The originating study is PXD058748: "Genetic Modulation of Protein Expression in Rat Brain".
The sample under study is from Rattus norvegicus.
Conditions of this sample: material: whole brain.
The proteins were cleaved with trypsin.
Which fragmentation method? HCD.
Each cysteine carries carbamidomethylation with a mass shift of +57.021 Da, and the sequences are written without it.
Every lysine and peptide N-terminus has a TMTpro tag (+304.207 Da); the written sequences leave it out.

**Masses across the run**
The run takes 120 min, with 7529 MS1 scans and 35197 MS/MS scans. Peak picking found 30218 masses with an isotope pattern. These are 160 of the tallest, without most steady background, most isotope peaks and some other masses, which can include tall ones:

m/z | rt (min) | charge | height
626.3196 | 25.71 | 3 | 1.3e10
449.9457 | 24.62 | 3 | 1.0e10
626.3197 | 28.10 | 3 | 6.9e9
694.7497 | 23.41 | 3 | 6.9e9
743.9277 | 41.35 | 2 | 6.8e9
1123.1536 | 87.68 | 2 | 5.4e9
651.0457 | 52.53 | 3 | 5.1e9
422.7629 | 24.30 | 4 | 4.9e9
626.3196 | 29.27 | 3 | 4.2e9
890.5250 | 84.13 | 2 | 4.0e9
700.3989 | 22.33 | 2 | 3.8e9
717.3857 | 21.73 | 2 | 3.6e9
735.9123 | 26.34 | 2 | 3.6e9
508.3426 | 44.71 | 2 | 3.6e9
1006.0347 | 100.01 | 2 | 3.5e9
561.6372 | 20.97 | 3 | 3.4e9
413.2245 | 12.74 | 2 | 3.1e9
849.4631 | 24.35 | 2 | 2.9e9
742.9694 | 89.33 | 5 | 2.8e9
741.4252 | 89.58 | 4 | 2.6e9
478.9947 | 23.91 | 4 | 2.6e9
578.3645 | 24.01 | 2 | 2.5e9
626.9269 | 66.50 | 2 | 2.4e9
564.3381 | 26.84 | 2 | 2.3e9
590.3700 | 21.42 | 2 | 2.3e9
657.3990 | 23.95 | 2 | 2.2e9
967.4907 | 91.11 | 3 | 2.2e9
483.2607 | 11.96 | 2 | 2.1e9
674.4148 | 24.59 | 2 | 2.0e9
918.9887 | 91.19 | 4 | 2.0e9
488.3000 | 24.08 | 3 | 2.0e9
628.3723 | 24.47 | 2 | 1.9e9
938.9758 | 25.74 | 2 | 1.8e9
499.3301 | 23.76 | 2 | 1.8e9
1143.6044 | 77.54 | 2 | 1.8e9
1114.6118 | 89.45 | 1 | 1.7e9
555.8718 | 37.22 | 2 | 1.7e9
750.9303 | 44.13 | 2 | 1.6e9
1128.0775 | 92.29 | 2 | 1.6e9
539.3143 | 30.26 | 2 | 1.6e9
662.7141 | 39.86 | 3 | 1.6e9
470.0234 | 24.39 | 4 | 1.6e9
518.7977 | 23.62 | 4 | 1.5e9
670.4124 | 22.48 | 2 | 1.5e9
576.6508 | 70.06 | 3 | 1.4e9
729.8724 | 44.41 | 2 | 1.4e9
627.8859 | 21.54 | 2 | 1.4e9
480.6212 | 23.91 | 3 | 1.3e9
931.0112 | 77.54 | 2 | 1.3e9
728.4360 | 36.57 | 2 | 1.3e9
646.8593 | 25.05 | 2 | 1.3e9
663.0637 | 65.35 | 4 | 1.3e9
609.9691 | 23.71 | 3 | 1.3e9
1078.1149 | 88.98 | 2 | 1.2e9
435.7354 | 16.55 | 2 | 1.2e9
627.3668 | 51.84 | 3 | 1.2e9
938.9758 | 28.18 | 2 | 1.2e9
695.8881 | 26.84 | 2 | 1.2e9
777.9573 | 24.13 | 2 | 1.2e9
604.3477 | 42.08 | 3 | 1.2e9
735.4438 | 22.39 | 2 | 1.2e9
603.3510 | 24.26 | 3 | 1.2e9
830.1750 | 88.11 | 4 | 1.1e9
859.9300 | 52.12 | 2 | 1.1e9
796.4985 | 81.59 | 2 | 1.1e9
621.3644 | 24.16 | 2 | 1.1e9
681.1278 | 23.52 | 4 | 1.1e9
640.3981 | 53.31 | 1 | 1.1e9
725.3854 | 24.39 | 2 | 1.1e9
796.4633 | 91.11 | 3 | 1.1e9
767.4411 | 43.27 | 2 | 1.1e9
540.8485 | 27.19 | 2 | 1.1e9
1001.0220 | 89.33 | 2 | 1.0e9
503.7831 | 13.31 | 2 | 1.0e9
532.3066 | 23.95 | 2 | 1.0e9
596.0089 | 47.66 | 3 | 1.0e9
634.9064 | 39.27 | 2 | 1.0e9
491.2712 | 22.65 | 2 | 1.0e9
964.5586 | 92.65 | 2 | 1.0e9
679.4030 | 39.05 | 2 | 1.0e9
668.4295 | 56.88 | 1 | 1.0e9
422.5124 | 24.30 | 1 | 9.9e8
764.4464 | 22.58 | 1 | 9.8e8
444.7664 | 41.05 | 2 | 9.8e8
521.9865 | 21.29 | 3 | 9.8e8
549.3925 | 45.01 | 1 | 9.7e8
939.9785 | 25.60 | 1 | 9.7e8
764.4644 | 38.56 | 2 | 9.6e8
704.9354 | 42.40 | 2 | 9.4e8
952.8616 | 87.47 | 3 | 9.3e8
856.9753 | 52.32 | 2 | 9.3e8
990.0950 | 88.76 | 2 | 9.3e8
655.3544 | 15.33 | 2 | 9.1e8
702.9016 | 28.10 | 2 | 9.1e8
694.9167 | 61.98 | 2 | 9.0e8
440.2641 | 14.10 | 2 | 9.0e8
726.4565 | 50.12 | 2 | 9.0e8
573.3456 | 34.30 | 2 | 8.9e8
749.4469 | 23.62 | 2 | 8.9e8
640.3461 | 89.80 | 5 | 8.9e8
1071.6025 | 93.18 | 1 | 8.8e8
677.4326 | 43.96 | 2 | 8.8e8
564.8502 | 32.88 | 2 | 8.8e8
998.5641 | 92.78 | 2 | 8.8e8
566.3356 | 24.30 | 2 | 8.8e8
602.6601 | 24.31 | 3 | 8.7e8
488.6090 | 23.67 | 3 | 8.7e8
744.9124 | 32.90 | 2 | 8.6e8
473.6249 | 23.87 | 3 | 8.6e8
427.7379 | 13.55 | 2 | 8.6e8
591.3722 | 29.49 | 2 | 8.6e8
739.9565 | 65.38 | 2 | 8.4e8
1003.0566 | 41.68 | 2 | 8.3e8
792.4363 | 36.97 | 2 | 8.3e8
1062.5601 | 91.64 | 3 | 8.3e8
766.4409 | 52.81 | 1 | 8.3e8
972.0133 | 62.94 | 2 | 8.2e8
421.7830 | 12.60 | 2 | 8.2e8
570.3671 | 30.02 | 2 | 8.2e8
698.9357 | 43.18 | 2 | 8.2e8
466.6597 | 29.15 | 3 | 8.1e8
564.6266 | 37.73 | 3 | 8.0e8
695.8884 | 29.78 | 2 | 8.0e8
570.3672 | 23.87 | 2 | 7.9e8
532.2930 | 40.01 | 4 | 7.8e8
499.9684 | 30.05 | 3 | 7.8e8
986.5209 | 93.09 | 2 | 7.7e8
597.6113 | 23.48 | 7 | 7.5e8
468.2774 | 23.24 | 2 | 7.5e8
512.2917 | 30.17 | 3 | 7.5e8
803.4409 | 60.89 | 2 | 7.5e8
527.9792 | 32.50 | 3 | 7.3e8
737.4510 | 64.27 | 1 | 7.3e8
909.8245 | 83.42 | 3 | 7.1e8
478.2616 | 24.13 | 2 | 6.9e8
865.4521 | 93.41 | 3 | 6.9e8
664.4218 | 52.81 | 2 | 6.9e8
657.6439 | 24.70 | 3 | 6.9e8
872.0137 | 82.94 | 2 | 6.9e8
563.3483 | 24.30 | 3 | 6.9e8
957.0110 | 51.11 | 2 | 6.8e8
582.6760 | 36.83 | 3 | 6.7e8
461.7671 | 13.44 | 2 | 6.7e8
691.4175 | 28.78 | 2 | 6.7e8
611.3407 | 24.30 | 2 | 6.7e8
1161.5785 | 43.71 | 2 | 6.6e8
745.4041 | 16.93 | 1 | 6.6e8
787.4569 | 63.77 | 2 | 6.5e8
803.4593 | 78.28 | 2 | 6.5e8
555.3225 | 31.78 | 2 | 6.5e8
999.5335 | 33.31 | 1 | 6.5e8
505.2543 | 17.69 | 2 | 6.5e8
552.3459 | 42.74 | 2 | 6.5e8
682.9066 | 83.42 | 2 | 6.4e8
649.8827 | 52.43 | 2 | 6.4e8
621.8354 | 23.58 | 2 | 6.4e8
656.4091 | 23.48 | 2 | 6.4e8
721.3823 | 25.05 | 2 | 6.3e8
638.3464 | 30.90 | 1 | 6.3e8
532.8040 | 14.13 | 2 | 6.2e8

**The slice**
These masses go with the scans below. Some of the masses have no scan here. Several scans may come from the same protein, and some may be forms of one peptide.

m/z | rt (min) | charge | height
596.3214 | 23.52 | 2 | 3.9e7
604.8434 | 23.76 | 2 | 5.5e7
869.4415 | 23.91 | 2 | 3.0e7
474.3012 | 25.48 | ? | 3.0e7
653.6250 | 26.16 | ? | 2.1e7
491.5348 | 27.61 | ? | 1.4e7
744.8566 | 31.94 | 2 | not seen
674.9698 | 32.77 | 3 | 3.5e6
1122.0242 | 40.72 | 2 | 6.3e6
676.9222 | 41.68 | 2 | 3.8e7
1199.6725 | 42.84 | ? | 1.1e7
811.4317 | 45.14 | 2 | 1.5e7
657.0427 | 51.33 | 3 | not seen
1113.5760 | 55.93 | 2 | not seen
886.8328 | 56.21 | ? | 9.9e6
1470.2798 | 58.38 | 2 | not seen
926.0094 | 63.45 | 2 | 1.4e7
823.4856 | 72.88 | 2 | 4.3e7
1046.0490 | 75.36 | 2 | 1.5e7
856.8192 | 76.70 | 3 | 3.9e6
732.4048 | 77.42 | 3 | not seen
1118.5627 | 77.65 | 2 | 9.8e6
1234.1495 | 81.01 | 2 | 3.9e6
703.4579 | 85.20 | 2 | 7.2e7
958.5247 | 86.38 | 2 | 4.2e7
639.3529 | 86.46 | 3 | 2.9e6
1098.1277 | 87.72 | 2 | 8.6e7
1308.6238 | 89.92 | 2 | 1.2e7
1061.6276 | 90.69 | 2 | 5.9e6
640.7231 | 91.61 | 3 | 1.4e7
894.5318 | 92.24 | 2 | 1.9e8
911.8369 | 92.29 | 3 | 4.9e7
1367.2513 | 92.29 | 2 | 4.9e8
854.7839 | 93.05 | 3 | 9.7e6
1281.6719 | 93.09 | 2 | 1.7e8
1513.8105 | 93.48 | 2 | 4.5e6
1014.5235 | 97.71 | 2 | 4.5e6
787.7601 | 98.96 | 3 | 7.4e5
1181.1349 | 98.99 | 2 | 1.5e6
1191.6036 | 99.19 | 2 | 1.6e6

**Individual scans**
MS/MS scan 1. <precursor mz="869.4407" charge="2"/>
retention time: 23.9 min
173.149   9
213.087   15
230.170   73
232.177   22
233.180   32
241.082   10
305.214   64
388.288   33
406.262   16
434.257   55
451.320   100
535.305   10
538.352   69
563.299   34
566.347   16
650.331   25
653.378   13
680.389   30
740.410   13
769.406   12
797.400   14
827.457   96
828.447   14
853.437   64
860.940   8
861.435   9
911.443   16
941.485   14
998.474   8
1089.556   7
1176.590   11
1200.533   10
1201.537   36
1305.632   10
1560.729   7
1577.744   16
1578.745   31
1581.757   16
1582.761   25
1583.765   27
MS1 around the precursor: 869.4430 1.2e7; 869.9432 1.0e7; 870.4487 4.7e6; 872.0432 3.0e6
Fragment ions: y1 451.320, y2 538.352, y3 653.378, y4 740.410, y6 941.485, b1 434.257, b2 563.299, b3 650.331, b4 797.400, b5 911.443, b6 998.474, b8 1200.533, a1 406.262, a2 535.305, a4 769.406, cleaved tag 305.214
Proposed peptide: EESFNSSDSK (very strong)
From: Ribosome quality control complex subunit NEMF (Nemf, A0A8I6A9M7)

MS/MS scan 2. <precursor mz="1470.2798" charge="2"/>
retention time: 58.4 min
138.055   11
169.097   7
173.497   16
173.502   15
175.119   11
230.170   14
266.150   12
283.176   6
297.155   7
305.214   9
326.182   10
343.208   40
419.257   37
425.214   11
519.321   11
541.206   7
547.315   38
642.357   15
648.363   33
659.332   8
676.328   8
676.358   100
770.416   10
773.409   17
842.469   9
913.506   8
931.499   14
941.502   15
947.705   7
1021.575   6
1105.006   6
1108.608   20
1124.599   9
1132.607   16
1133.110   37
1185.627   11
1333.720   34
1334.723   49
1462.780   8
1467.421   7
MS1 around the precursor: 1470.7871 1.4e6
Fragment ions: y1 175.119, y3 343.208, y6 642.357, y7 770.416, y11 1108.608, y13 1333.720, y22(2+) 1132.607, b1 419.257, b2 547.315, b3 676.358, b4 773.409, b6 941.502, y3-17 326.182, b3-17 659.332, a2 519.321, a3 648.363, a6 913.506, int(PA) 169.097, int(PPA) 266.150, int(PAQ) 297.155, int(PAQQ) 425.214, cleaved tag 305.214, y22(2+) M+1 1133.110, y13 M+1 1334.723
Proposed peptide: NQEPPAPAQQLQPQPAAVQGLEPAR (strong)
From: Putative divalent cation/proton antiporter TMEM165 (Tmem165, Q4V899)

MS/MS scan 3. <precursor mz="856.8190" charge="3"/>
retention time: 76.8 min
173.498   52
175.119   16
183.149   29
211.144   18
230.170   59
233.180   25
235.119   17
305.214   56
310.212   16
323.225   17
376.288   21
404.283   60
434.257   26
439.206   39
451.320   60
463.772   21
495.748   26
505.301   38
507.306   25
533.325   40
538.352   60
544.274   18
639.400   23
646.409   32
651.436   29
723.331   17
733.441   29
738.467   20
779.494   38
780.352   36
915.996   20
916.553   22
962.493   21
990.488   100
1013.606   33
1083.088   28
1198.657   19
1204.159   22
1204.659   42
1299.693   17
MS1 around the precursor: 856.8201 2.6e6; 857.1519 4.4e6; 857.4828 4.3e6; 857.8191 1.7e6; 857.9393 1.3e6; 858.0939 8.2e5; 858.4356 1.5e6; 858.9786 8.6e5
Fragment ions: y1 451.320, y2 538.352, y3 639.400, y4 738.467, y6(2+) 505.301, y17(2+) 1083.088, b1 404.283, b2 533.325, b3 646.409, b4 733.441, b14(2+) 915.996, a1 376.288, cleaved tag 305.214
Proposed peptide: VELSVSGQNLLDRDVTSK (very strong)
From: Copine-2 (Cpne2, F1M1L9)

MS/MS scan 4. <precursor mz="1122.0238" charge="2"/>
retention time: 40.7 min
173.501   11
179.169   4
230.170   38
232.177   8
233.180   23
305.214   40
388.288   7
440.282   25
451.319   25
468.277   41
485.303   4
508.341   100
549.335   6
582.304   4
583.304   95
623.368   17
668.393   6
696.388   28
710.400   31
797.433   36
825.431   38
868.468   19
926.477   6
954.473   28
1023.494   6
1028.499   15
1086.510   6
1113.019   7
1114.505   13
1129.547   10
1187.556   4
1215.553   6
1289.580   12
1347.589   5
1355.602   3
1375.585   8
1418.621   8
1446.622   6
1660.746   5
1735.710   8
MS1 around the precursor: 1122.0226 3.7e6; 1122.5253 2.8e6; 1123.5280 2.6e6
Fragment ions: y1 451.319, y2 508.341, y3 623.368, y4 710.400, y5 797.433, y6 868.468, y7 1028.499, y8 1129.547, y9 1289.580, y10 1418.621, y12 1660.746, b1 468.277, b2 583.304, b3 696.388, b4 825.431, b5 954.473, b6 1114.505, b7 1215.553, b8 1375.585, b9 1446.622, b12 1735.710, a1 440.282, a3 668.393, a5 926.477, a6 1086.510, a7 1187.556, a8 1347.589, prec-18(2+) 1113.019, cleaved tag 305.214
Proposed peptide: YDLEECTCASSDGK (very strong)
From: Disintegrin and metalloproteinase domain-containing protein 10 (Adam10, Q10743)

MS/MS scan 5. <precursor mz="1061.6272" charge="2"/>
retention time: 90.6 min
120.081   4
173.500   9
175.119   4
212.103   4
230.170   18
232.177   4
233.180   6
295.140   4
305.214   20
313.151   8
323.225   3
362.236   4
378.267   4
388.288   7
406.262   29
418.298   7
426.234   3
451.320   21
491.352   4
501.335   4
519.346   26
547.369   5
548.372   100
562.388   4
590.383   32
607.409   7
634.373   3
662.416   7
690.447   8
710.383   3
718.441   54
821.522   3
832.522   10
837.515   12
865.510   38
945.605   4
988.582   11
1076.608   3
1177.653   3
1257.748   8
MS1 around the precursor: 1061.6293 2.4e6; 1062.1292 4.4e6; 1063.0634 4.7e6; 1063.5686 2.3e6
Fragment ions: y1 451.320, y2 548.372, y3 662.416, y5 832.522, y6 945.605, y9 1257.748, b1 406.262, b2 519.346, b3 590.383, b4 718.441, b5 865.510, b7 1076.608, b8 1177.653, b2-18 501.335, a1 378.267, a2 491.352, a3 562.388, a4 690.447, a5 837.515, int(PN) 212.103, int(PNT-18) 295.140, int(PNT) 313.151, int(PNTL) 426.234, immonium F 120.081, cleaved tag 305.214
Proposed peptide: TLAQFPNTLLGNPK (very strong)
From: Potassium voltage-gated channel subfamily A member 1 (Kcna1, P10499)

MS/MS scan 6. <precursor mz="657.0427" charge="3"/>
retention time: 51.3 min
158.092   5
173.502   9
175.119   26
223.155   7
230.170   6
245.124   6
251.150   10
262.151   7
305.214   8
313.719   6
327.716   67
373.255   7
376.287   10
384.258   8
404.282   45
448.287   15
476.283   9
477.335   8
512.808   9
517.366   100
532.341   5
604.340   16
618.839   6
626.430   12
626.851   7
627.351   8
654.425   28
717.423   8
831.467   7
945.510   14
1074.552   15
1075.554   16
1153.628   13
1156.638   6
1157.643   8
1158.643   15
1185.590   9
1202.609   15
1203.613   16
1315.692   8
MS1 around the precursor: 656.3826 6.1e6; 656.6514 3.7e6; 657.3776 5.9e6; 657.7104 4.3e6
Fragment ions: y1 175.119, y2 262.151, y4 476.283, y5 604.340, y6 717.423, y7 831.467, y8 945.510, y9 1074.552, y10 1202.609, y11 1315.692, b1 404.282, b2 517.366, b3 654.425, b3(2+) 327.716, b4(2+) 384.258, b5(2+) 448.287, b6(2+) 512.808, b8(2+) 626.851, y1-17 158.092, y2-17 245.124, y10-17 1185.590, a1 376.287, a3 626.430, int(LH-28) 223.155, int(LH) 251.150, cleaved tag 305.214, b8(2+) M+1 627.351, y9 M+1 1075.554, y10 M+1 1203.613
Proposed peptide: VLHLQENNIQTISR (very strong)
From: Leucine-rich repeat transmembrane protein FLRT2 (Flrt2, D3ZTV3)

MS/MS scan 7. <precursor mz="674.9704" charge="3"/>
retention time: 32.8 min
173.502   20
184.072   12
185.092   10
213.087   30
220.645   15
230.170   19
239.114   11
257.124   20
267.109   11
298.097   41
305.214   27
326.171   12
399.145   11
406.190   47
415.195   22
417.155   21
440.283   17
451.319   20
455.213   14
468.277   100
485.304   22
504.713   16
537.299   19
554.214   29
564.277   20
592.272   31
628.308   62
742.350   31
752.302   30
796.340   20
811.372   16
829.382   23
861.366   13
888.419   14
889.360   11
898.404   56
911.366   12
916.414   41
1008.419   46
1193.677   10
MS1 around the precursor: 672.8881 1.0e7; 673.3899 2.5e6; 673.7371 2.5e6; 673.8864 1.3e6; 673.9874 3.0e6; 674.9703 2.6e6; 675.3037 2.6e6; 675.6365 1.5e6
Fragment ions: y2 257.124, y3 417.155, y4 554.214, y6 796.340, y7 911.366, y8 1008.419, y8(2+) 504.713, b1 468.277, b2 628.308, b3 742.350, b4 829.382, b5 916.414, y2-18 239.114, y3-18 399.145, b4-18 811.372, b5-18 898.404, a1 440.283, a5 888.419, int(PD-28) 185.092, int(PD) 213.087, int(EH) 267.109, int(HC) 298.097, int(PDL) 326.171, int(PDLE) 455.213, int(PDLEH) 592.272, int(PDLEHC) 752.302, cleaved tag 305.214
Proposed peptide: YCNSSVPDLEHCHT (very strong)
From: Leucine-rich repeat transmembrane protein FLRT2 (Flrt2, D3ZTV3)

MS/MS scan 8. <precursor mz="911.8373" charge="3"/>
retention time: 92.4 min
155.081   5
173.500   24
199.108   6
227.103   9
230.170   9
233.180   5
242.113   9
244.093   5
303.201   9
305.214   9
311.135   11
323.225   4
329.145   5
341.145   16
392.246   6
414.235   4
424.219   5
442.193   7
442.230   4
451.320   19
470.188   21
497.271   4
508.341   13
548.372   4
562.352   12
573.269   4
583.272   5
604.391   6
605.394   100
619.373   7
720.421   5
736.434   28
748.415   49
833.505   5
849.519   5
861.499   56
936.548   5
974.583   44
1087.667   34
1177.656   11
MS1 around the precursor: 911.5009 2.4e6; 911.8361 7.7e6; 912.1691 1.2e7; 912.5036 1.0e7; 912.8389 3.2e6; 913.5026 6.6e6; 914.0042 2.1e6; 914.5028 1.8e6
Fragment ions: y1 451.320, y2 508.341, y3 605.394, y3(2+) 303.201, y4 736.434, y5 849.519, y6 936.548, y9 1177.656, b1 392.246, b3 562.352, b4 619.373, b5 748.415, b6 861.499, b7 974.583, b8 1087.667, a5 720.421, a6 833.505, int(PG) 155.081, int(PE-28) 199.108, int(PE) 227.103, int(PGS) 242.113, int(EN) 244.093, int(PGSS) 329.145, int(PEN) 341.145, int(PGSSI) 442.230, int(PENE) 470.188, int(PGSSIM) 573.269, cleaved tag 305.214
Proposed peptide: SGLGELILPENEPGSSIMPGK (very strong)
From: Fumarate hydratase, mitochondrial (Fh, P14408)

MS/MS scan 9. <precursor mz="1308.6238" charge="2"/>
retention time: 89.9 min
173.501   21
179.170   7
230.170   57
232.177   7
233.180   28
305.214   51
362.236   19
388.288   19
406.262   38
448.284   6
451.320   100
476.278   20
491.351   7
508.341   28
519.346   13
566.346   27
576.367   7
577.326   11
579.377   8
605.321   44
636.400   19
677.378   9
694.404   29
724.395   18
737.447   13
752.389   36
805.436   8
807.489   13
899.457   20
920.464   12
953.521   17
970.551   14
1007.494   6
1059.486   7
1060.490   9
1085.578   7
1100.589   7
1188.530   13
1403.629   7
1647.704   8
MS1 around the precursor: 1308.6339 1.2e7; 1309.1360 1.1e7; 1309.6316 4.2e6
Fragment ions: y1 451.320, y2 566.346, y3 694.404, y4 807.489, y5 970.551, y6 1085.578, b1 362.236, b2 476.278, b3 605.321, b4 752.389, b5 899.457, b6 1059.486, b7 1188.530, y3-17 677.378, y5-17 953.521, a2 448.284, a3 577.326, a4 724.395, cleaved tag 305.214, b6 M+1 1060.490
Proposed peptide: GNEFFCEVDEDYIQDK (very strong)
From: Casein kinase II subunit beta (Csnk2b, P67874)

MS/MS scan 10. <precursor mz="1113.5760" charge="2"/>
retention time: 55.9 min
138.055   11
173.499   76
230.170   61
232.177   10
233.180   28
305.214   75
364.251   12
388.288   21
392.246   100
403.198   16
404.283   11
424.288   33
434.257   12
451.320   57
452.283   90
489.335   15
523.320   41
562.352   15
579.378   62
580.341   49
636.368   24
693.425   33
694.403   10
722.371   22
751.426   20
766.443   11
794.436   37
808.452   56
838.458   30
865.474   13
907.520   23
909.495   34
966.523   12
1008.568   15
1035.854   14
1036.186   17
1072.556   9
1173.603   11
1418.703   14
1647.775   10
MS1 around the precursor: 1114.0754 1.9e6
Fragment ions: y1 451.320, y2 579.378, y3 694.403, y4 751.426, y5 838.458, y6 909.495, y7 1072.556, y8 1173.603, y11 1418.703, b1 452.283, b2 523.320, b3 580.341, b4 693.425, b5 808.452, b6 865.474, b7 966.523, b14 1647.775, y2-17 562.352, a1 424.288, cleaved tag 305.214
Proposed peptide: FAGIDGTSTYASGDQK (very strong)
From: Transforming growth factor beta-2 proprotein (Tgfb2, Q07257)

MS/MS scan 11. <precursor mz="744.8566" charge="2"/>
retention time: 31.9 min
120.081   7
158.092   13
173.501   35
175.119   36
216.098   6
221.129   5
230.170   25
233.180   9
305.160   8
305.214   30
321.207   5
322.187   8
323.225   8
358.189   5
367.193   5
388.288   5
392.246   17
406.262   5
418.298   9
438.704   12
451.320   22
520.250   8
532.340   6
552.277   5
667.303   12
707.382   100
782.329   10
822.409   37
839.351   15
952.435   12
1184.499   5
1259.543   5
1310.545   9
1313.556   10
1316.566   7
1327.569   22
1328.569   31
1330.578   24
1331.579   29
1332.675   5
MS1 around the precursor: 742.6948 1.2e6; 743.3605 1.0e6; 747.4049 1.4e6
Fragment ions: y1 175.119, y2 322.187, y6 707.382, y7 822.409, b1 392.246, b2 552.277, b3 667.303, b4 782.329, b5 839.351, b6 952.435, y1-17 158.092, y2-17 305.160, y4-17 520.250, int(NT) 216.098, immonium F 120.081, cleaved tag 305.214
Proposed peptide: SCDDGLNTFR (very strong)
From: Rho GTPase activating protein 23 (Arhgap23, F1M2D4)

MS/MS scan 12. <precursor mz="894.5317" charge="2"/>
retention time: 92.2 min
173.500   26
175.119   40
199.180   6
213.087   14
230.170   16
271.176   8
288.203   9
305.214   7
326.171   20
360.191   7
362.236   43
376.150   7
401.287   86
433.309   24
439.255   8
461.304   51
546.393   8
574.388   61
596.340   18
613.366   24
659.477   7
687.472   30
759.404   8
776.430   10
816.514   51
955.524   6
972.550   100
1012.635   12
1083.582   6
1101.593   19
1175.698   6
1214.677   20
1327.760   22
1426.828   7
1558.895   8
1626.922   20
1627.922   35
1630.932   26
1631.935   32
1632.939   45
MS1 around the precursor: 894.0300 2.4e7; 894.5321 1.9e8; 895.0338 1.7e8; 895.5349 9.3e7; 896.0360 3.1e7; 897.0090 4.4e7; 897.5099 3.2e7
Fragment ions: y1 175.119, y2 288.203, y3 401.287, y5 613.366, y6 776.430, y8 972.550, y9 1101.593, y10 1214.677, y11 1327.760, y12 1426.828, b1 362.236, b2 461.304, b3 574.388, b4 687.472, b5 816.514, b7 1012.635, b8 1175.698, y2-17 271.176, y5-17 596.340, y6-17 759.404, y8-17 955.524, y9-18 1083.582, a2 433.309, a3 546.393, a4 659.477, int(PD) 213.087, int(EPV) 326.171, int(PVY) 360.191, int(YPD) 376.150, int(IEPV) 439.255, cleaved tag 305.214
Proposed peptide: GVLIEPVYPDIIR (very strong)
From: Serine/threonine-protein phosphatase 2A 56 kDa regulatory subunit beta isoform (Ppp2r5b, Q80W83)

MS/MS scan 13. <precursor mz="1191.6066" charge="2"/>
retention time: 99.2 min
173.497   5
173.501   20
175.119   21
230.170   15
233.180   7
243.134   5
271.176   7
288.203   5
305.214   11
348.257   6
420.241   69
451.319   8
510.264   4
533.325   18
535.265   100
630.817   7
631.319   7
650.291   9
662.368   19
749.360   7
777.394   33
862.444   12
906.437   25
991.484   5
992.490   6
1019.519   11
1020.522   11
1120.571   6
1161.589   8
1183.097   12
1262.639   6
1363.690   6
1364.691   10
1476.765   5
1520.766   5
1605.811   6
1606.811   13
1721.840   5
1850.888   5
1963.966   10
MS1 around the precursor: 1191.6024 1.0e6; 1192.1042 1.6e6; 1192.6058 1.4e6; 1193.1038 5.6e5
Fragment ions: y1 175.119, y2 288.203, y4 535.265, y5 650.291, y6 749.360, y7 862.444, y8 991.484, y10 1161.589, y11 1262.639, y12 1363.690, y13 1476.765, y14 1605.811, b1 420.241, b2 533.325, b3 662.368, b4 777.394, b5 906.437, b6 1019.519, b7 1120.571, b11 1520.766, y2-17 271.176, prec-17(2+) 1183.097, int(IE) 243.134, cleaved tag 305.214, y8 M+1 992.490, b6 M+1 1020.522, y12 M+1 1364.691
Proposed peptide: DIEDELTTGLELVDSCIR (very strong)
From: Catenin delta 2 (Ctnnd2, F1M787)

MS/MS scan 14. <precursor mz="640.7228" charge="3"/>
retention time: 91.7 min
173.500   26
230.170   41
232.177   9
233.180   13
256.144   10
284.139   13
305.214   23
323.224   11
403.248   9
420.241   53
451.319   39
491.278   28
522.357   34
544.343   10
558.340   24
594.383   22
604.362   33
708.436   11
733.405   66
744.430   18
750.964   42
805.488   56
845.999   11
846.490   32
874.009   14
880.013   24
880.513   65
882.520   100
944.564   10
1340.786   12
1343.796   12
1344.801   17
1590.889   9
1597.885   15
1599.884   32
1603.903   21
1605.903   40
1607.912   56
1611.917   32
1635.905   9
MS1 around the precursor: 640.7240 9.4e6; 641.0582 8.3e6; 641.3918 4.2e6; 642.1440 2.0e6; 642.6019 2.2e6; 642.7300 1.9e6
Fragment ions: y1 451.319, y2 522.357, y3 708.436, y4 805.488, y4(2+) 403.248, y7(2+) 594.383, y10(2+) 750.964, b1 420.241, b2 491.278, b3 604.362, b4 733.405, b5 846.490, b7(2+) 558.340, y5-17 944.564, int(PW-28) 256.144, int(PW) 284.139, cleaved tag 305.214
Proposed peptide: DALELLRPWAK (very strong)
From: Tetratricopeptide repeat protein 39B (Ttc39b, D3ZC96)

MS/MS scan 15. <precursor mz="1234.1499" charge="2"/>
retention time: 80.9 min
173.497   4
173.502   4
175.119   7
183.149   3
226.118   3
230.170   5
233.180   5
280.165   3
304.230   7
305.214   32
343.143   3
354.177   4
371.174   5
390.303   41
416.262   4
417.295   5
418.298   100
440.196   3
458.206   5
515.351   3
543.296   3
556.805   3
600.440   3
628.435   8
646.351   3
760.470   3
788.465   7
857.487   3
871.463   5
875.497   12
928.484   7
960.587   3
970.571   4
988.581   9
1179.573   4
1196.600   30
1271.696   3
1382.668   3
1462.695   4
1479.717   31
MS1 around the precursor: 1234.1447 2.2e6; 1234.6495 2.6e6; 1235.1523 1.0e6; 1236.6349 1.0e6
Fragment ions: y1 175.119, y3 416.262, y5 646.351, y7 871.463, y8 928.484, y11 1196.600, y13 1382.668, y14 1479.717, b1 418.298, b2 515.351, b3 628.435, b4 788.465, b5 875.497, b6 988.581, b9 1271.696, y11-17 1179.573, y14-17 1462.695, b5-18 857.487, b6-18 970.571, a1 390.303, a3 600.440, a4 760.470, a6 960.587, int(PQ) 226.118, int(PLC) 371.174, int(PLCS) 458.206, cleaved tag 305.214
Proposed peptide: LPLCSLPGEPGNGPQTELQR (very strong)
From: Ataxin 7-like 3B (Atxn7l3b, A0ABK0L834)

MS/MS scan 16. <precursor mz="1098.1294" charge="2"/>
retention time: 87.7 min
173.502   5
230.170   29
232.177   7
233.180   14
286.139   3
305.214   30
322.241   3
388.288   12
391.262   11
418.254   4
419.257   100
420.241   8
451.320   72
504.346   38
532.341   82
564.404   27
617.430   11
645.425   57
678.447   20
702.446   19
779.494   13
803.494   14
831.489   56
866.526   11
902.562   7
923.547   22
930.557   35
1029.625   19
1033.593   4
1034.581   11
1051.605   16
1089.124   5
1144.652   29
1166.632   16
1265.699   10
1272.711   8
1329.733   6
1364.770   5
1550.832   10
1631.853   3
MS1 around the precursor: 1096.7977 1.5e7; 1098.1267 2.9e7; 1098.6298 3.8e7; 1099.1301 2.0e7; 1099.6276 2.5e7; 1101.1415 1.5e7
Fragment ions: y1 451.320, y2 564.404, y3 678.447, y11 1550.832, b1 419.257, b2 532.341, b3 645.425, b12 1631.853, a1 391.262, a2 504.346, a3 617.430, prec-18(2+) 1089.124, cleaved tag 305.214
Proposed peptide: NLLAQESVETQNLK (moderate)
From: Afadin- and alpha-actinin-binding protein (Ssx2ip, Q8CGZ2), if the peptide is right

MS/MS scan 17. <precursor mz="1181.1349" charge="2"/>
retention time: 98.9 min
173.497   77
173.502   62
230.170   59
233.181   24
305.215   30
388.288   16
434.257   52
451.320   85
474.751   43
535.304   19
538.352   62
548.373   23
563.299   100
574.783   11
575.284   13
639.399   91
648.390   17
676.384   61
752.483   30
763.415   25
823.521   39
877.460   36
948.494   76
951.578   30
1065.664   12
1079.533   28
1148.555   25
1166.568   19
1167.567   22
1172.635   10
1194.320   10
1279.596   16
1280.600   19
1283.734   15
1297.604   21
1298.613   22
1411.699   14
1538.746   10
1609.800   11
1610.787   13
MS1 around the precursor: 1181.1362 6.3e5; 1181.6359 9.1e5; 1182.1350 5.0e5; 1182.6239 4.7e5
Fragment ions: y1 451.320, y2 538.352, y3 639.399, y4 752.483, y5 823.521, y6 951.578, b1 434.257, b2 563.299, b3 676.384, b4 763.415, b5 877.460, b6 948.494, b7 1079.533, b8 1166.568, b9 1297.604, b11 1538.746, b12 1609.800, b8-18 1148.555, b9-18 1279.596, a2 535.304, a3 648.390, cleaved tag 305.215, b8 M+1 1167.567, b9-18 M+1 1280.600, b9 M+1 1298.613
Proposed peptide: EELSNAMSMIQAITSK (very strong)
From: Rho guanine nucleotide exchange factor 33 (Arhgef33, D3Z8W6)

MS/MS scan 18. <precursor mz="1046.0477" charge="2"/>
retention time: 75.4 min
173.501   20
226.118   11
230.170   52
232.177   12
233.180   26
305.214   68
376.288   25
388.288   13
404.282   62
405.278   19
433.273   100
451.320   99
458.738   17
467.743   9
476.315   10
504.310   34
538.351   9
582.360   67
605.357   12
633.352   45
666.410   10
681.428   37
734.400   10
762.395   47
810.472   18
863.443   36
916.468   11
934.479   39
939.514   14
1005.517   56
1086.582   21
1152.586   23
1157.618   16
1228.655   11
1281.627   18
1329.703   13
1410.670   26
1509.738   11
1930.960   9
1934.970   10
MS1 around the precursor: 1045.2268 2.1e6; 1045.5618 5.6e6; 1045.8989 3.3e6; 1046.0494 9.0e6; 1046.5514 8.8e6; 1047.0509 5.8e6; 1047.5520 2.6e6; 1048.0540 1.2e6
Fragment ions: y1 451.320, y2 582.360, y3 681.428, y4 810.472, y5 939.514, y6 1086.582, y7 1157.618, y8 1228.655, y9 1329.703, b1 433.273, b2 504.310, b3 633.352, b4 762.395, b5 863.443, b6 934.479, b7 1005.517, b8 1152.586, b9 1281.627, b10 1410.670, b11 1509.738, b6-18 916.468, a1 405.278, a2 476.315, a3 605.357, a4 734.400, cleaved tag 305.214
Proposed peptide: QAEETAAFEEVMK (very strong)
From: CREB-regulated transcription coactivator 1 (Crtc1, Q157S1)

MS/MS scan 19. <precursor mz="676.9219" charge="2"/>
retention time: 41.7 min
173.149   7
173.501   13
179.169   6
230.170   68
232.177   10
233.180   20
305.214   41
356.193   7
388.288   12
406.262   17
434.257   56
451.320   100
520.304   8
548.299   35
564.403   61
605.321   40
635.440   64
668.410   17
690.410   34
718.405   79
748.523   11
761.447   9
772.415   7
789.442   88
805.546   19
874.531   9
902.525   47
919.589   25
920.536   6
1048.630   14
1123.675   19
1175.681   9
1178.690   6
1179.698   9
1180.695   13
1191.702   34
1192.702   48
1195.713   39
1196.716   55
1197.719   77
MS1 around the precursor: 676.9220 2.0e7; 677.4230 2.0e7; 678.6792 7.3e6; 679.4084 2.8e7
Fragment ions: y1 451.320, y2 564.403, y3 635.440, y4 748.523, y5 805.546, y6 919.589, b1 434.257, b2 548.299, b3 605.321, b4 718.405, b5 789.442, b6 902.525, b5-17 772.415, a1 406.262, a2 520.304, a4 690.410, a5 761.447, a6 874.531, prec-17(2+) 668.410, int(NGLA) 356.193, cleaved tag 305.214
Proposed peptide: ENGLALK (very strong)
From: 4'-phosphopantetheine phosphatase (Pank4, Q923S8)

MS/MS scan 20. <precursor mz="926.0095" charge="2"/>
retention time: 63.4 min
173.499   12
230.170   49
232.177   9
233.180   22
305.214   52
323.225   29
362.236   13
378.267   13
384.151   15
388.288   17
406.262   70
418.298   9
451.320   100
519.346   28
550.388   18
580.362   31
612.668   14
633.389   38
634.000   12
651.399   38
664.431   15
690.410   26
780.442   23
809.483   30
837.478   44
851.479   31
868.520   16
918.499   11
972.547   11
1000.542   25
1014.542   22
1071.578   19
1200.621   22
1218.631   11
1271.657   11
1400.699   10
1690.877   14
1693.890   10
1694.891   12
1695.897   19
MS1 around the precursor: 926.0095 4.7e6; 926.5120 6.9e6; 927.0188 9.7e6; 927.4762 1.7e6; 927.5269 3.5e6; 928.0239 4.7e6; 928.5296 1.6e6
Fragment ions: y1 451.320, y2 580.362, y3 651.399, y4 780.442, y5 851.479, y6 1014.542, y8 1218.631, b1 406.262, b2 519.346, b3 633.389, b4 690.410, b5 837.478, b6 1000.542, b7 1071.578, b8 1200.621, b9 1271.657, b10 1400.699, a1 378.267, a5 809.483, a6 972.547, cleaved tag 305.214
Proposed peptide: TLNGFYAEAEK (very strong)
From: Golgin A7 family, member B (Golga7b, A0ABK0LAJ0)

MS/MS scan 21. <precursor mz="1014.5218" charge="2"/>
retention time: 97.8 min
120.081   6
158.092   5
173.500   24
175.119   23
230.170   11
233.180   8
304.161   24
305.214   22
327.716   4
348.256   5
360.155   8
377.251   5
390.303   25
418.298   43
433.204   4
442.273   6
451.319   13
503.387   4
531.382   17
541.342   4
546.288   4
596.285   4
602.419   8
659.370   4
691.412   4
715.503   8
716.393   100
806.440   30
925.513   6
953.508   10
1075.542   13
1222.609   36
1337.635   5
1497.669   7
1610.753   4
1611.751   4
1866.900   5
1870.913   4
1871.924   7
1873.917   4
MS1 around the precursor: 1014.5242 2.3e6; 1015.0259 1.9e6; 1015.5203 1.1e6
Fragment ions: y1 175.119, y2 304.161, y3 433.204, y4 546.288, y5 659.370, y6 716.393, y9 1075.542, y10 1222.609, y11 1337.635, y12 1497.669, y13 1610.753, b1 418.298, b2 531.382, b3 691.412, b4 806.440, b5 953.508, y1-17 158.092, a1 390.303, a2 503.387, a5 925.513, int(DFP) 360.155, immonium F 120.081, cleaved tag 305.214, y13 M+1 1611.751
Proposed peptide: LICDFPFDGLLEER (very strong)
From: VPS39 subunit of HOPS complex (Vps39, A0A0G2KA50)

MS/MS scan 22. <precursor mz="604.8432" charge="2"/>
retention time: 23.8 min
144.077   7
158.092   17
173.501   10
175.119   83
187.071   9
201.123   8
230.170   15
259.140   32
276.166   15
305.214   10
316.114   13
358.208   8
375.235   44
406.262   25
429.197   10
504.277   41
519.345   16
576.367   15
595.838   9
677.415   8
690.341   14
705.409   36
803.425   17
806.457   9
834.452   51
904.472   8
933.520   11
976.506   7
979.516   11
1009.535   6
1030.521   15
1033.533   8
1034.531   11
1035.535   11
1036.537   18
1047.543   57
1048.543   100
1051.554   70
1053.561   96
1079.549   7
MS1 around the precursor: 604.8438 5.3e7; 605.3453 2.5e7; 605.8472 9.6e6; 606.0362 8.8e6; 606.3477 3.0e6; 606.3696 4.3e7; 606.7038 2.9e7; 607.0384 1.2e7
Fragment ions: y1 175.119, y2 276.166, y3 375.235, y4 504.277, y6 690.341, y7 803.425, b1 406.262, b2 519.345, b3 576.367, b4 705.409, b5 834.452, b6 933.520, y1-17 158.092, y2-17 259.140, y3-17 358.208, a4 677.415, a5 806.457, prec-18(2+) 595.838, int(GE) 187.071, int(VT) 201.123, int(GEE) 316.114, int(LGEE) 429.197, cleaved tag 305.214
Proposed peptide: TLGEEVTR (very strong)
From: Spectrin beta chain, non-erythrocytic 2 (Sptbn2, Q9QWN8)

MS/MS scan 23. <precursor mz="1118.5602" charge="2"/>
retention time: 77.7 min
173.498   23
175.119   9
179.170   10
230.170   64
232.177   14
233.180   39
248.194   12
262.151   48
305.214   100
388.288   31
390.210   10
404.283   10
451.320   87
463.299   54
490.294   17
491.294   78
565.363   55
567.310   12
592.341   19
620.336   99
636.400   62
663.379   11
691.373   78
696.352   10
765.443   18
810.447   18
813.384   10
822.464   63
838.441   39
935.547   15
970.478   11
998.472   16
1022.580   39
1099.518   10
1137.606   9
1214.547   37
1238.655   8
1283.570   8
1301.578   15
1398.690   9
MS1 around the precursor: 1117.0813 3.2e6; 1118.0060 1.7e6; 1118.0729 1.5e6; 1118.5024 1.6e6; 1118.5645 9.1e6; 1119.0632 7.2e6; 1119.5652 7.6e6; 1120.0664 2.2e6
Fragment ions: y1 451.320, y2 565.363, y3 636.400, y4 765.443, y5 822.464, y6 935.547, y7 1022.580, y8 1137.606, y9 1238.655, y10 1398.690, b1 491.294, b2 620.336, b3 691.373, b4 838.441, b5 998.472, b6 1099.518, b7 1214.547, b8 1301.578, b8-18 1283.570, a1 463.299, a2 592.341, a3 663.379, a4 810.447, a5 970.478, cleaved tag 305.214
Proposed peptide: WEAFCTDSLGEANK (very strong)
From: Protein phosphatase 6, regulatory subunit 3 (Ppp6r3, A0ABK0LZ23)

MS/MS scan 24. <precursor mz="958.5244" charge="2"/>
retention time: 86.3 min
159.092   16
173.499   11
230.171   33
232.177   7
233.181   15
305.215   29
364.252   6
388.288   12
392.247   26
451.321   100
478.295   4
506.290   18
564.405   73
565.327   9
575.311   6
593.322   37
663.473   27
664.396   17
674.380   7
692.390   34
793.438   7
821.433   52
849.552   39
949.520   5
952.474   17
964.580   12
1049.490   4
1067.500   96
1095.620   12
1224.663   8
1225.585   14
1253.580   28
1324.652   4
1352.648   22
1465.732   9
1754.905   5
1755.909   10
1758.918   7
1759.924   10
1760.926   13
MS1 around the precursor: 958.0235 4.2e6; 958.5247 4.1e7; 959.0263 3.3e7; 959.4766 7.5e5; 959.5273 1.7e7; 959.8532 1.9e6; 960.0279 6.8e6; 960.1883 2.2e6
Fragment ions: y1 451.321, y2 564.405, y3 663.473, y4 849.552, y5 964.580, y6 1095.620, y7 1224.663, b1 392.247, b2 506.290, b3 593.322, b4 692.390, b5 821.433, b6 952.474, b7 1067.500, b8 1253.580, b9 1352.648, b10 1465.732, b3-18 575.311, b4-18 674.380, b7-18 1049.490, a1 364.252, a2 478.295, a3 565.327, a4 664.396, a5 793.438, a8 1225.585, a9 1324.652, prec-18(2+) 949.520, immonium W 159.092, cleaved tag 305.215
Proposed peptide: SNSVEMDWVLK (very strong)
From: Heterogeneous nuclear ribonucleoprotein H2 (Hnrnph2, Q6AY09)

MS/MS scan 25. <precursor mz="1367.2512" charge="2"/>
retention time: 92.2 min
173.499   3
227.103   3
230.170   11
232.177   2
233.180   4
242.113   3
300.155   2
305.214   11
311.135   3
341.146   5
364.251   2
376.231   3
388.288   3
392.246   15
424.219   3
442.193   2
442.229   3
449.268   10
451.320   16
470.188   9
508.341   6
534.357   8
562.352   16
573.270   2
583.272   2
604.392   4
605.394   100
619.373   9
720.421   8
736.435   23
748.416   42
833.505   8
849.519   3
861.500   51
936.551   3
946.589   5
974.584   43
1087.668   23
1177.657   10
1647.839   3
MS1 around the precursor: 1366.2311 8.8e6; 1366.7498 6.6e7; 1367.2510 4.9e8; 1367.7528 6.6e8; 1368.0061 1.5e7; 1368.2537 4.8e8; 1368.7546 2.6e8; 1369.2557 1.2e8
The same neutral mass as scan 8, at another charge and at about the same time. The peaks in common include that scan's b8, y1, y2, y3, y4, y5, y6 and y9.
Fragment ions: y1 451.320, y2 508.341, y3 605.394, y4 736.435, y5 849.519, y6 936.551, y9 1177.657, b1 392.246, b2 449.268, b3 562.352, b4 619.373, b5 748.416, b6 861.500, b7 974.584, b8 1087.668, a1 364.251, a3 534.357, a5 720.421, a6 833.505, a7 946.589, int(PE) 227.103, int(PGS) 242.113, int(LGE) 300.155, int(PEN) 341.146, int(PGSSI) 442.229, int(PENE) 470.188, int(PGSSIM) 573.270, cleaved tag 305.214
Proposed peptide: SGLGELILPENEPGSSIMPGK (very strong)
From: Fumarate hydratase, mitochondrial (Fh, P14408)

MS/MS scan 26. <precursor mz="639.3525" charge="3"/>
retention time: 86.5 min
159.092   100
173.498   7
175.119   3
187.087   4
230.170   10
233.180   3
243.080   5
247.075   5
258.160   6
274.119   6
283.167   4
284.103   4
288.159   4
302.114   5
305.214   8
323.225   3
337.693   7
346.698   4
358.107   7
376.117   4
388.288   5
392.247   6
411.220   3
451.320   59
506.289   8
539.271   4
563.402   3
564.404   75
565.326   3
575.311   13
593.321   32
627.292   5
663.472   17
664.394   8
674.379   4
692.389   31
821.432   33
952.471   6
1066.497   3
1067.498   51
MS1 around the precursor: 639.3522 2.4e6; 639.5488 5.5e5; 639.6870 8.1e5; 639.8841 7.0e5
Same neutral mass as scan 24, at another charge and at about the same time. Recurring here: that scan's b3, b4, b5, b6, b7, y1, y2 and y3.
Fragment ions: y1 451.320, y2 564.404, y3 663.472, b1 392.247, b2 506.289, b3 593.321, b4 692.389, b5 821.432, b6 952.471, b7 1067.498, b3-18 575.311, b4-18 674.379, a3 565.326, a4 664.394, int(MD) 247.075, int(DW-28) 274.119, int(DW) 302.114, int(EMD-18) 358.107, int(EMD) 376.117, immonium W 159.092, cleaved tag 305.214
Proposed peptide: SNSVEMDWVLK (very strong)
From: Heterogeneous nuclear ribonucleoprotein H2 (Hnrnph2, Q6AY09)

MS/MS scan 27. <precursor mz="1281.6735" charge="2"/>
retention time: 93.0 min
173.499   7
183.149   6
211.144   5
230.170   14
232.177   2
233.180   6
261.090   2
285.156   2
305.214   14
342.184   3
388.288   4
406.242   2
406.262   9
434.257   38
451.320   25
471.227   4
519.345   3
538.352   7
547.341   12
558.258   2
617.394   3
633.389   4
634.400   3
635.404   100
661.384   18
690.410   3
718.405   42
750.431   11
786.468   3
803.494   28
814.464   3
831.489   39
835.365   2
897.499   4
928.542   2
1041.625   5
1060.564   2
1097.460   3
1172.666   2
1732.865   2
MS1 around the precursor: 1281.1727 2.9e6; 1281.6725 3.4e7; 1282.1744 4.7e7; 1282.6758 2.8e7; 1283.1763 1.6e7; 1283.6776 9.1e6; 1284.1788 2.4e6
Fragment ions: y1 451.320, y2 538.352, y3 635.404, y4 750.431, y5 897.499, y6 1060.564, b1 434.257, b2 547.341, b3 661.384, b4 718.405, b5 831.489, b6 928.542, b7 1041.625, b8 1172.666, y3-18 617.394, b5-17 814.464, a1 406.262, a2 519.345, a3 633.389, a4 690.410, a5 803.494, int(LP-28) 183.149, int(LP) 211.144, int(ME) 261.090, int(LNG) 285.156, int(PIM) 342.184, int(PIME) 471.227, int(PIMES) 558.258, cleaved tag 305.214
Proposed peptide: ELNGLPIMESNYFDPSK (very strong)
From: NADH dehydrogenase [ubiquinone] 1 beta subcomplex subunit 11, mitochondrial (Ndufb11, A6JZT7)

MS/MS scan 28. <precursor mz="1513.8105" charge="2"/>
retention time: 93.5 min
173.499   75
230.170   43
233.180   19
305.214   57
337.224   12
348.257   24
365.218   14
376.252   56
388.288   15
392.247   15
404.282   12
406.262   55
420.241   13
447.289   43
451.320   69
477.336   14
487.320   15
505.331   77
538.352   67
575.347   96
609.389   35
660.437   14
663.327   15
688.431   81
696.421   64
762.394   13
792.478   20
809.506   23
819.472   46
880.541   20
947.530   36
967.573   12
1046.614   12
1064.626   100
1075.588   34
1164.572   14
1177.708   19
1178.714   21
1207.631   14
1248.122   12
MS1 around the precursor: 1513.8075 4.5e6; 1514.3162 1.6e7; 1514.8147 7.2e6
Fragment ions: y1 451.320, y2 538.352, y3 609.389, y4 696.421, y5 809.506, y6 880.541, y7 967.573, y8 1064.626, y9 1177.708, b1 376.252, b2 447.289, b3 575.347, b4 688.431, b5 819.472, b6 947.530, b7 1075.588, y5-17 792.478, y8-18 1046.614, a1 348.257, a4 660.437, cleaved tag 305.214, y9 M+1 1178.714
Proposed peptide: AAQLMQQMANSNGSILPSALSASK (very strong)
From: BAR/IMD domain-containing adapter protein 2 (Baiap2, Q6GMN2)

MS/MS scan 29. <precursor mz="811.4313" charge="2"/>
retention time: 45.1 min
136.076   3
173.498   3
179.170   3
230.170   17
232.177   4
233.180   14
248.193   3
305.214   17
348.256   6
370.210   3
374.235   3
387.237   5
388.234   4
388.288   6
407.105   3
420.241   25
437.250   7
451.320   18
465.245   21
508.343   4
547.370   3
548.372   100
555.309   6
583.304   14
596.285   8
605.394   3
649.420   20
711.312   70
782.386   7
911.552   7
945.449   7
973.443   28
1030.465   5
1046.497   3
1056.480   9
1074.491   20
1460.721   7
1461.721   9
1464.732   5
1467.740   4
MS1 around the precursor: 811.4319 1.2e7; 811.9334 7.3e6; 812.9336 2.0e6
Fragment ions: y1 451.320, y2 548.372, y3 649.420, y5 911.552, b1 465.245, b2 596.285, b3 711.312, b5 973.443, b6 1074.491, b6-18 1056.480, a1 437.250, a5 945.449, a6 1046.497, immonium Y 136.076, cleaved tag 305.214
Proposed peptide: CMDVYTPK (very strong)
From: Casein kinase II subunit beta (Csnk2b, P67874)

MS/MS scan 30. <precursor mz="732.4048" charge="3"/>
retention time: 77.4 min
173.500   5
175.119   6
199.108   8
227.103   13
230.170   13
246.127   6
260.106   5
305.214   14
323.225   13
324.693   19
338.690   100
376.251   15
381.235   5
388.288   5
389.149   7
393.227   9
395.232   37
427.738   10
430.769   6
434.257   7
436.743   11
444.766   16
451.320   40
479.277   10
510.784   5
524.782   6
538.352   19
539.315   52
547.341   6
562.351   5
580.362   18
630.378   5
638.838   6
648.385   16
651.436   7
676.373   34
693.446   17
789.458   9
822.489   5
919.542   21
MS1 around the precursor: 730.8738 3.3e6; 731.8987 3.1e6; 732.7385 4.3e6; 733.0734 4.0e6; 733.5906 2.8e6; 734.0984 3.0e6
Fragment ions: y1 451.320, y2 580.362, y3 693.446, y4 822.489, y5 919.542, b1 376.251, b2 539.315, b3 676.373, b3(2+) 338.690, b4 789.458, b4(2+) 395.232, b5(2+) 444.766, b6(2+) 524.782, b8(2+) 638.838, y2-18 562.351, int(PE-28) 199.108, int(PE) 227.103, int(VC) 260.106, int(CLD) 389.149, cleaved tag 305.214
Proposed peptide: AYHLVCLDPELEK (very strong)
From: Chromodomain-helicase-DNA-binding protein 5 (Chd5, D3ZD32)

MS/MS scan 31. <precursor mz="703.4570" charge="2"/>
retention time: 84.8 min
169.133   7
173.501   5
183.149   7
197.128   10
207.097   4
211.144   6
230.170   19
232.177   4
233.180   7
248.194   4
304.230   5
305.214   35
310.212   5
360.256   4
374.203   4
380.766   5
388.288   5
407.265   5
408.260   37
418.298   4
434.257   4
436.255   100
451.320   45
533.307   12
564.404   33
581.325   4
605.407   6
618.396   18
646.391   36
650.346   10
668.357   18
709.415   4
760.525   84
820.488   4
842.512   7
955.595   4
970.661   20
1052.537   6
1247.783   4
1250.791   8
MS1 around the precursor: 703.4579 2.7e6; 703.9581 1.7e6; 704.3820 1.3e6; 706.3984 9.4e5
Fragment ions: y1 451.320, y2 564.404, y4 760.525, y4(2+) 380.766, y6 970.661, b1 436.255, b2 533.307, b3 646.391, b5 842.512, b6 955.595, a1 408.260, a3 618.396, int(PV-28) 169.133, int(PI-28) 183.149, int(PV) 197.128, int(PI) 211.144, int(IPV) 310.212, int(PIPV) 407.265, cleaved tag 305.214
Proposed peptide: MPIPVIK (very strong)
From: Fumarate hydratase, mitochondrial (Fh, P14408)

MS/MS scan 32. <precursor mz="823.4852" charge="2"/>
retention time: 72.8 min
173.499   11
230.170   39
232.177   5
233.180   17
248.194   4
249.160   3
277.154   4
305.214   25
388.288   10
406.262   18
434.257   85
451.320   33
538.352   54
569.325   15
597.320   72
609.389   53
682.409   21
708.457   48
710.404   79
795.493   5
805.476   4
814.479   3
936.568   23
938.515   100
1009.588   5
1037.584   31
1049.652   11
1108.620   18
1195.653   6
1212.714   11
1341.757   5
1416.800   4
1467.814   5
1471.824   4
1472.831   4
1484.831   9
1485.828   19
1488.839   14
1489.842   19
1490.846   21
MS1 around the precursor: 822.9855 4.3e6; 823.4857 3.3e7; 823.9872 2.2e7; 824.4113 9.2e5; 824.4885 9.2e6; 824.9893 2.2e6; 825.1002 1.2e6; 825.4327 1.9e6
Fragment ions: y1 451.320, y2 538.352, y3 609.389, y4 708.457, y6 936.568, y7 1049.652, y8 1212.714, b1 434.257, b2 597.320, b3 710.404, b5 938.515, b6 1037.584, b7 1108.620, b8 1195.653, b4-18 805.476, a1 406.262, a2 569.325, a3 682.409, a6 1009.588, prec-18(2+) 814.479, int(YL-28) 249.160, int(YL) 277.154, cleaved tag 305.214
Proposed peptide: EYLIDVASK (very strong)
From: Wolframin ER transmembrane glycoprotein (Wfs1, E9PT53)

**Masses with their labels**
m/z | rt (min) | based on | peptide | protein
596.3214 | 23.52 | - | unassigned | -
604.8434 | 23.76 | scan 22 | TLGEEVTR | Sptbn2
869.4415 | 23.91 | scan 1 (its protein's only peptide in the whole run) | EESFNSSDSK | Nemf (rests on one peptide)
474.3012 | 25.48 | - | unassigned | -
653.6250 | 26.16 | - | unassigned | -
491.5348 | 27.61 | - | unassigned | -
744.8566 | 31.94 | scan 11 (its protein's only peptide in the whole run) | SCDDGLNTFR | Arhgap23 (rests on one peptide)
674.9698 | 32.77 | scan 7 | YCNSSVPDLEHCHT | Flrt2
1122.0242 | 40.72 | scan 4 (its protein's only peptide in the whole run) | YDLEECTCASSDGK | Adam10 (rests on one peptide)
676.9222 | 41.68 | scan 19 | ENGLALK | Pank4
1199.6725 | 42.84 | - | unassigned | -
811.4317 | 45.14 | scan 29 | CMDVYTPK | Csnk2b
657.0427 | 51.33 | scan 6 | VLHLQENNIQTISR | Flrt2
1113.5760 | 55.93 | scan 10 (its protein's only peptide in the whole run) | FAGIDGTSTYASGDQK | Tgfb2 (rests on one peptide)
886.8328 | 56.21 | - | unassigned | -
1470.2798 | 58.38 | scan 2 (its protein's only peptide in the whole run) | NQEPPAPAQQLQPQPAAVQGLEPAR | Tmem165 (rests on one peptide)
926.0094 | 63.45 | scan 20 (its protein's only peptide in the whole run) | TLNGFYAEAEK | Golga7b (rests on one peptide)
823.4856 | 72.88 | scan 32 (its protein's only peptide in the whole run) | EYLIDVASK | Wfs1 (rests on one peptide)
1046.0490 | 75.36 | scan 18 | QAEETAAFEEVMK | Crtc1
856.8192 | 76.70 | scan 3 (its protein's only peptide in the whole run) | VELSVSGQNLLDRDVTSK | Cpne2 (rests on one peptide)
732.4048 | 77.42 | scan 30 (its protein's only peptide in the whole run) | AYHLVCLDPELEK | Chd5 (rests on one peptide)
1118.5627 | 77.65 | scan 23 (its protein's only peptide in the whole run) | WEAFCTDSLGEANK | Ppp6r3 (rests on one peptide)
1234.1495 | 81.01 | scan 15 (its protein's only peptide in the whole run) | LPLCSLPGEPGNGPQTELQR | Atxn7l3b (rests on one peptide)
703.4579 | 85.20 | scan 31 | MPIPVIK | Fh
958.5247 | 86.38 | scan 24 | SNSVEMDWVLK | Hnrnph2
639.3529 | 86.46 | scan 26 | SNSVEMDWVLK | Hnrnph2
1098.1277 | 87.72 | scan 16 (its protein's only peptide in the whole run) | NLLAQESVETQNLK (uncertain) | Ssx2ip, if the peptide is right (rests on one peptide)
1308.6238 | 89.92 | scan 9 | GNEFFCEVDEDYIQDK | Csnk2b
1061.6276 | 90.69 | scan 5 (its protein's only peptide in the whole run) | TLAQFPNTLLGNPK | Kcna1 (rests on one peptide)
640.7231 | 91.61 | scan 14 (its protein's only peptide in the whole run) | DALELLRPWAK | Ttc39b (rests on one peptide)
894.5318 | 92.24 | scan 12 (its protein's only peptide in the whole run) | GVLIEPVYPDIIR | Ppp2r5b (rests on one peptide)
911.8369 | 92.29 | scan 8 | SGLGELILPENEPGSSIMPGK | Fh
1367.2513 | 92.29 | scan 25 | SGLGELILPENEPGSSIMPGK | Fh
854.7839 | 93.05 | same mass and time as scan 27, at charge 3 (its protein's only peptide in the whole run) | ELNGLPIMESNYFDPSK | Ndufb11 (rests on one peptide)
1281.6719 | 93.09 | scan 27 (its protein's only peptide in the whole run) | ELNGLPIMESNYFDPSK | Ndufb11 (rests on one peptide)
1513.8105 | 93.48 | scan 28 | AAQLMQQMANSNGSILPSALSASK | Baiap2
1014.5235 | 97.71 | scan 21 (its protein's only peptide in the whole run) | LICDFPFDGLLEER | Vps39 (rests on one peptide)
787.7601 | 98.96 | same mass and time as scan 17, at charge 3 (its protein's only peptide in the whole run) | EELSNAMSMIQAITSK | Arhgef33 (rests on one peptide)
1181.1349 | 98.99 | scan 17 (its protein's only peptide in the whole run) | EELSNAMSMIQAITSK | Arhgef33 (rests on one peptide)
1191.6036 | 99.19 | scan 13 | DIEDELTTGLELVDSCIR | Ctnnd2

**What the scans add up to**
- Scans 6 and 7: 2 peptides of Leucine-rich repeat transmembrane protein FLRT2 (Flrt2, D3ZTV3). These scans cover residues 113-126 and 647-660 of its 660 residues.
- Scans 8, 25 and 31: 2 peptides of Fumarate hydratase, mitochondrial (Fh, P14408). These scans cover residues 85-91 and 348-368 of its 507 residues.
- Scans 9 and 29: 2 peptides of Casein kinase II subunit beta (Csnk2b, P67874). These scans cover residues 18-33 and 140-147 of its 215 residues.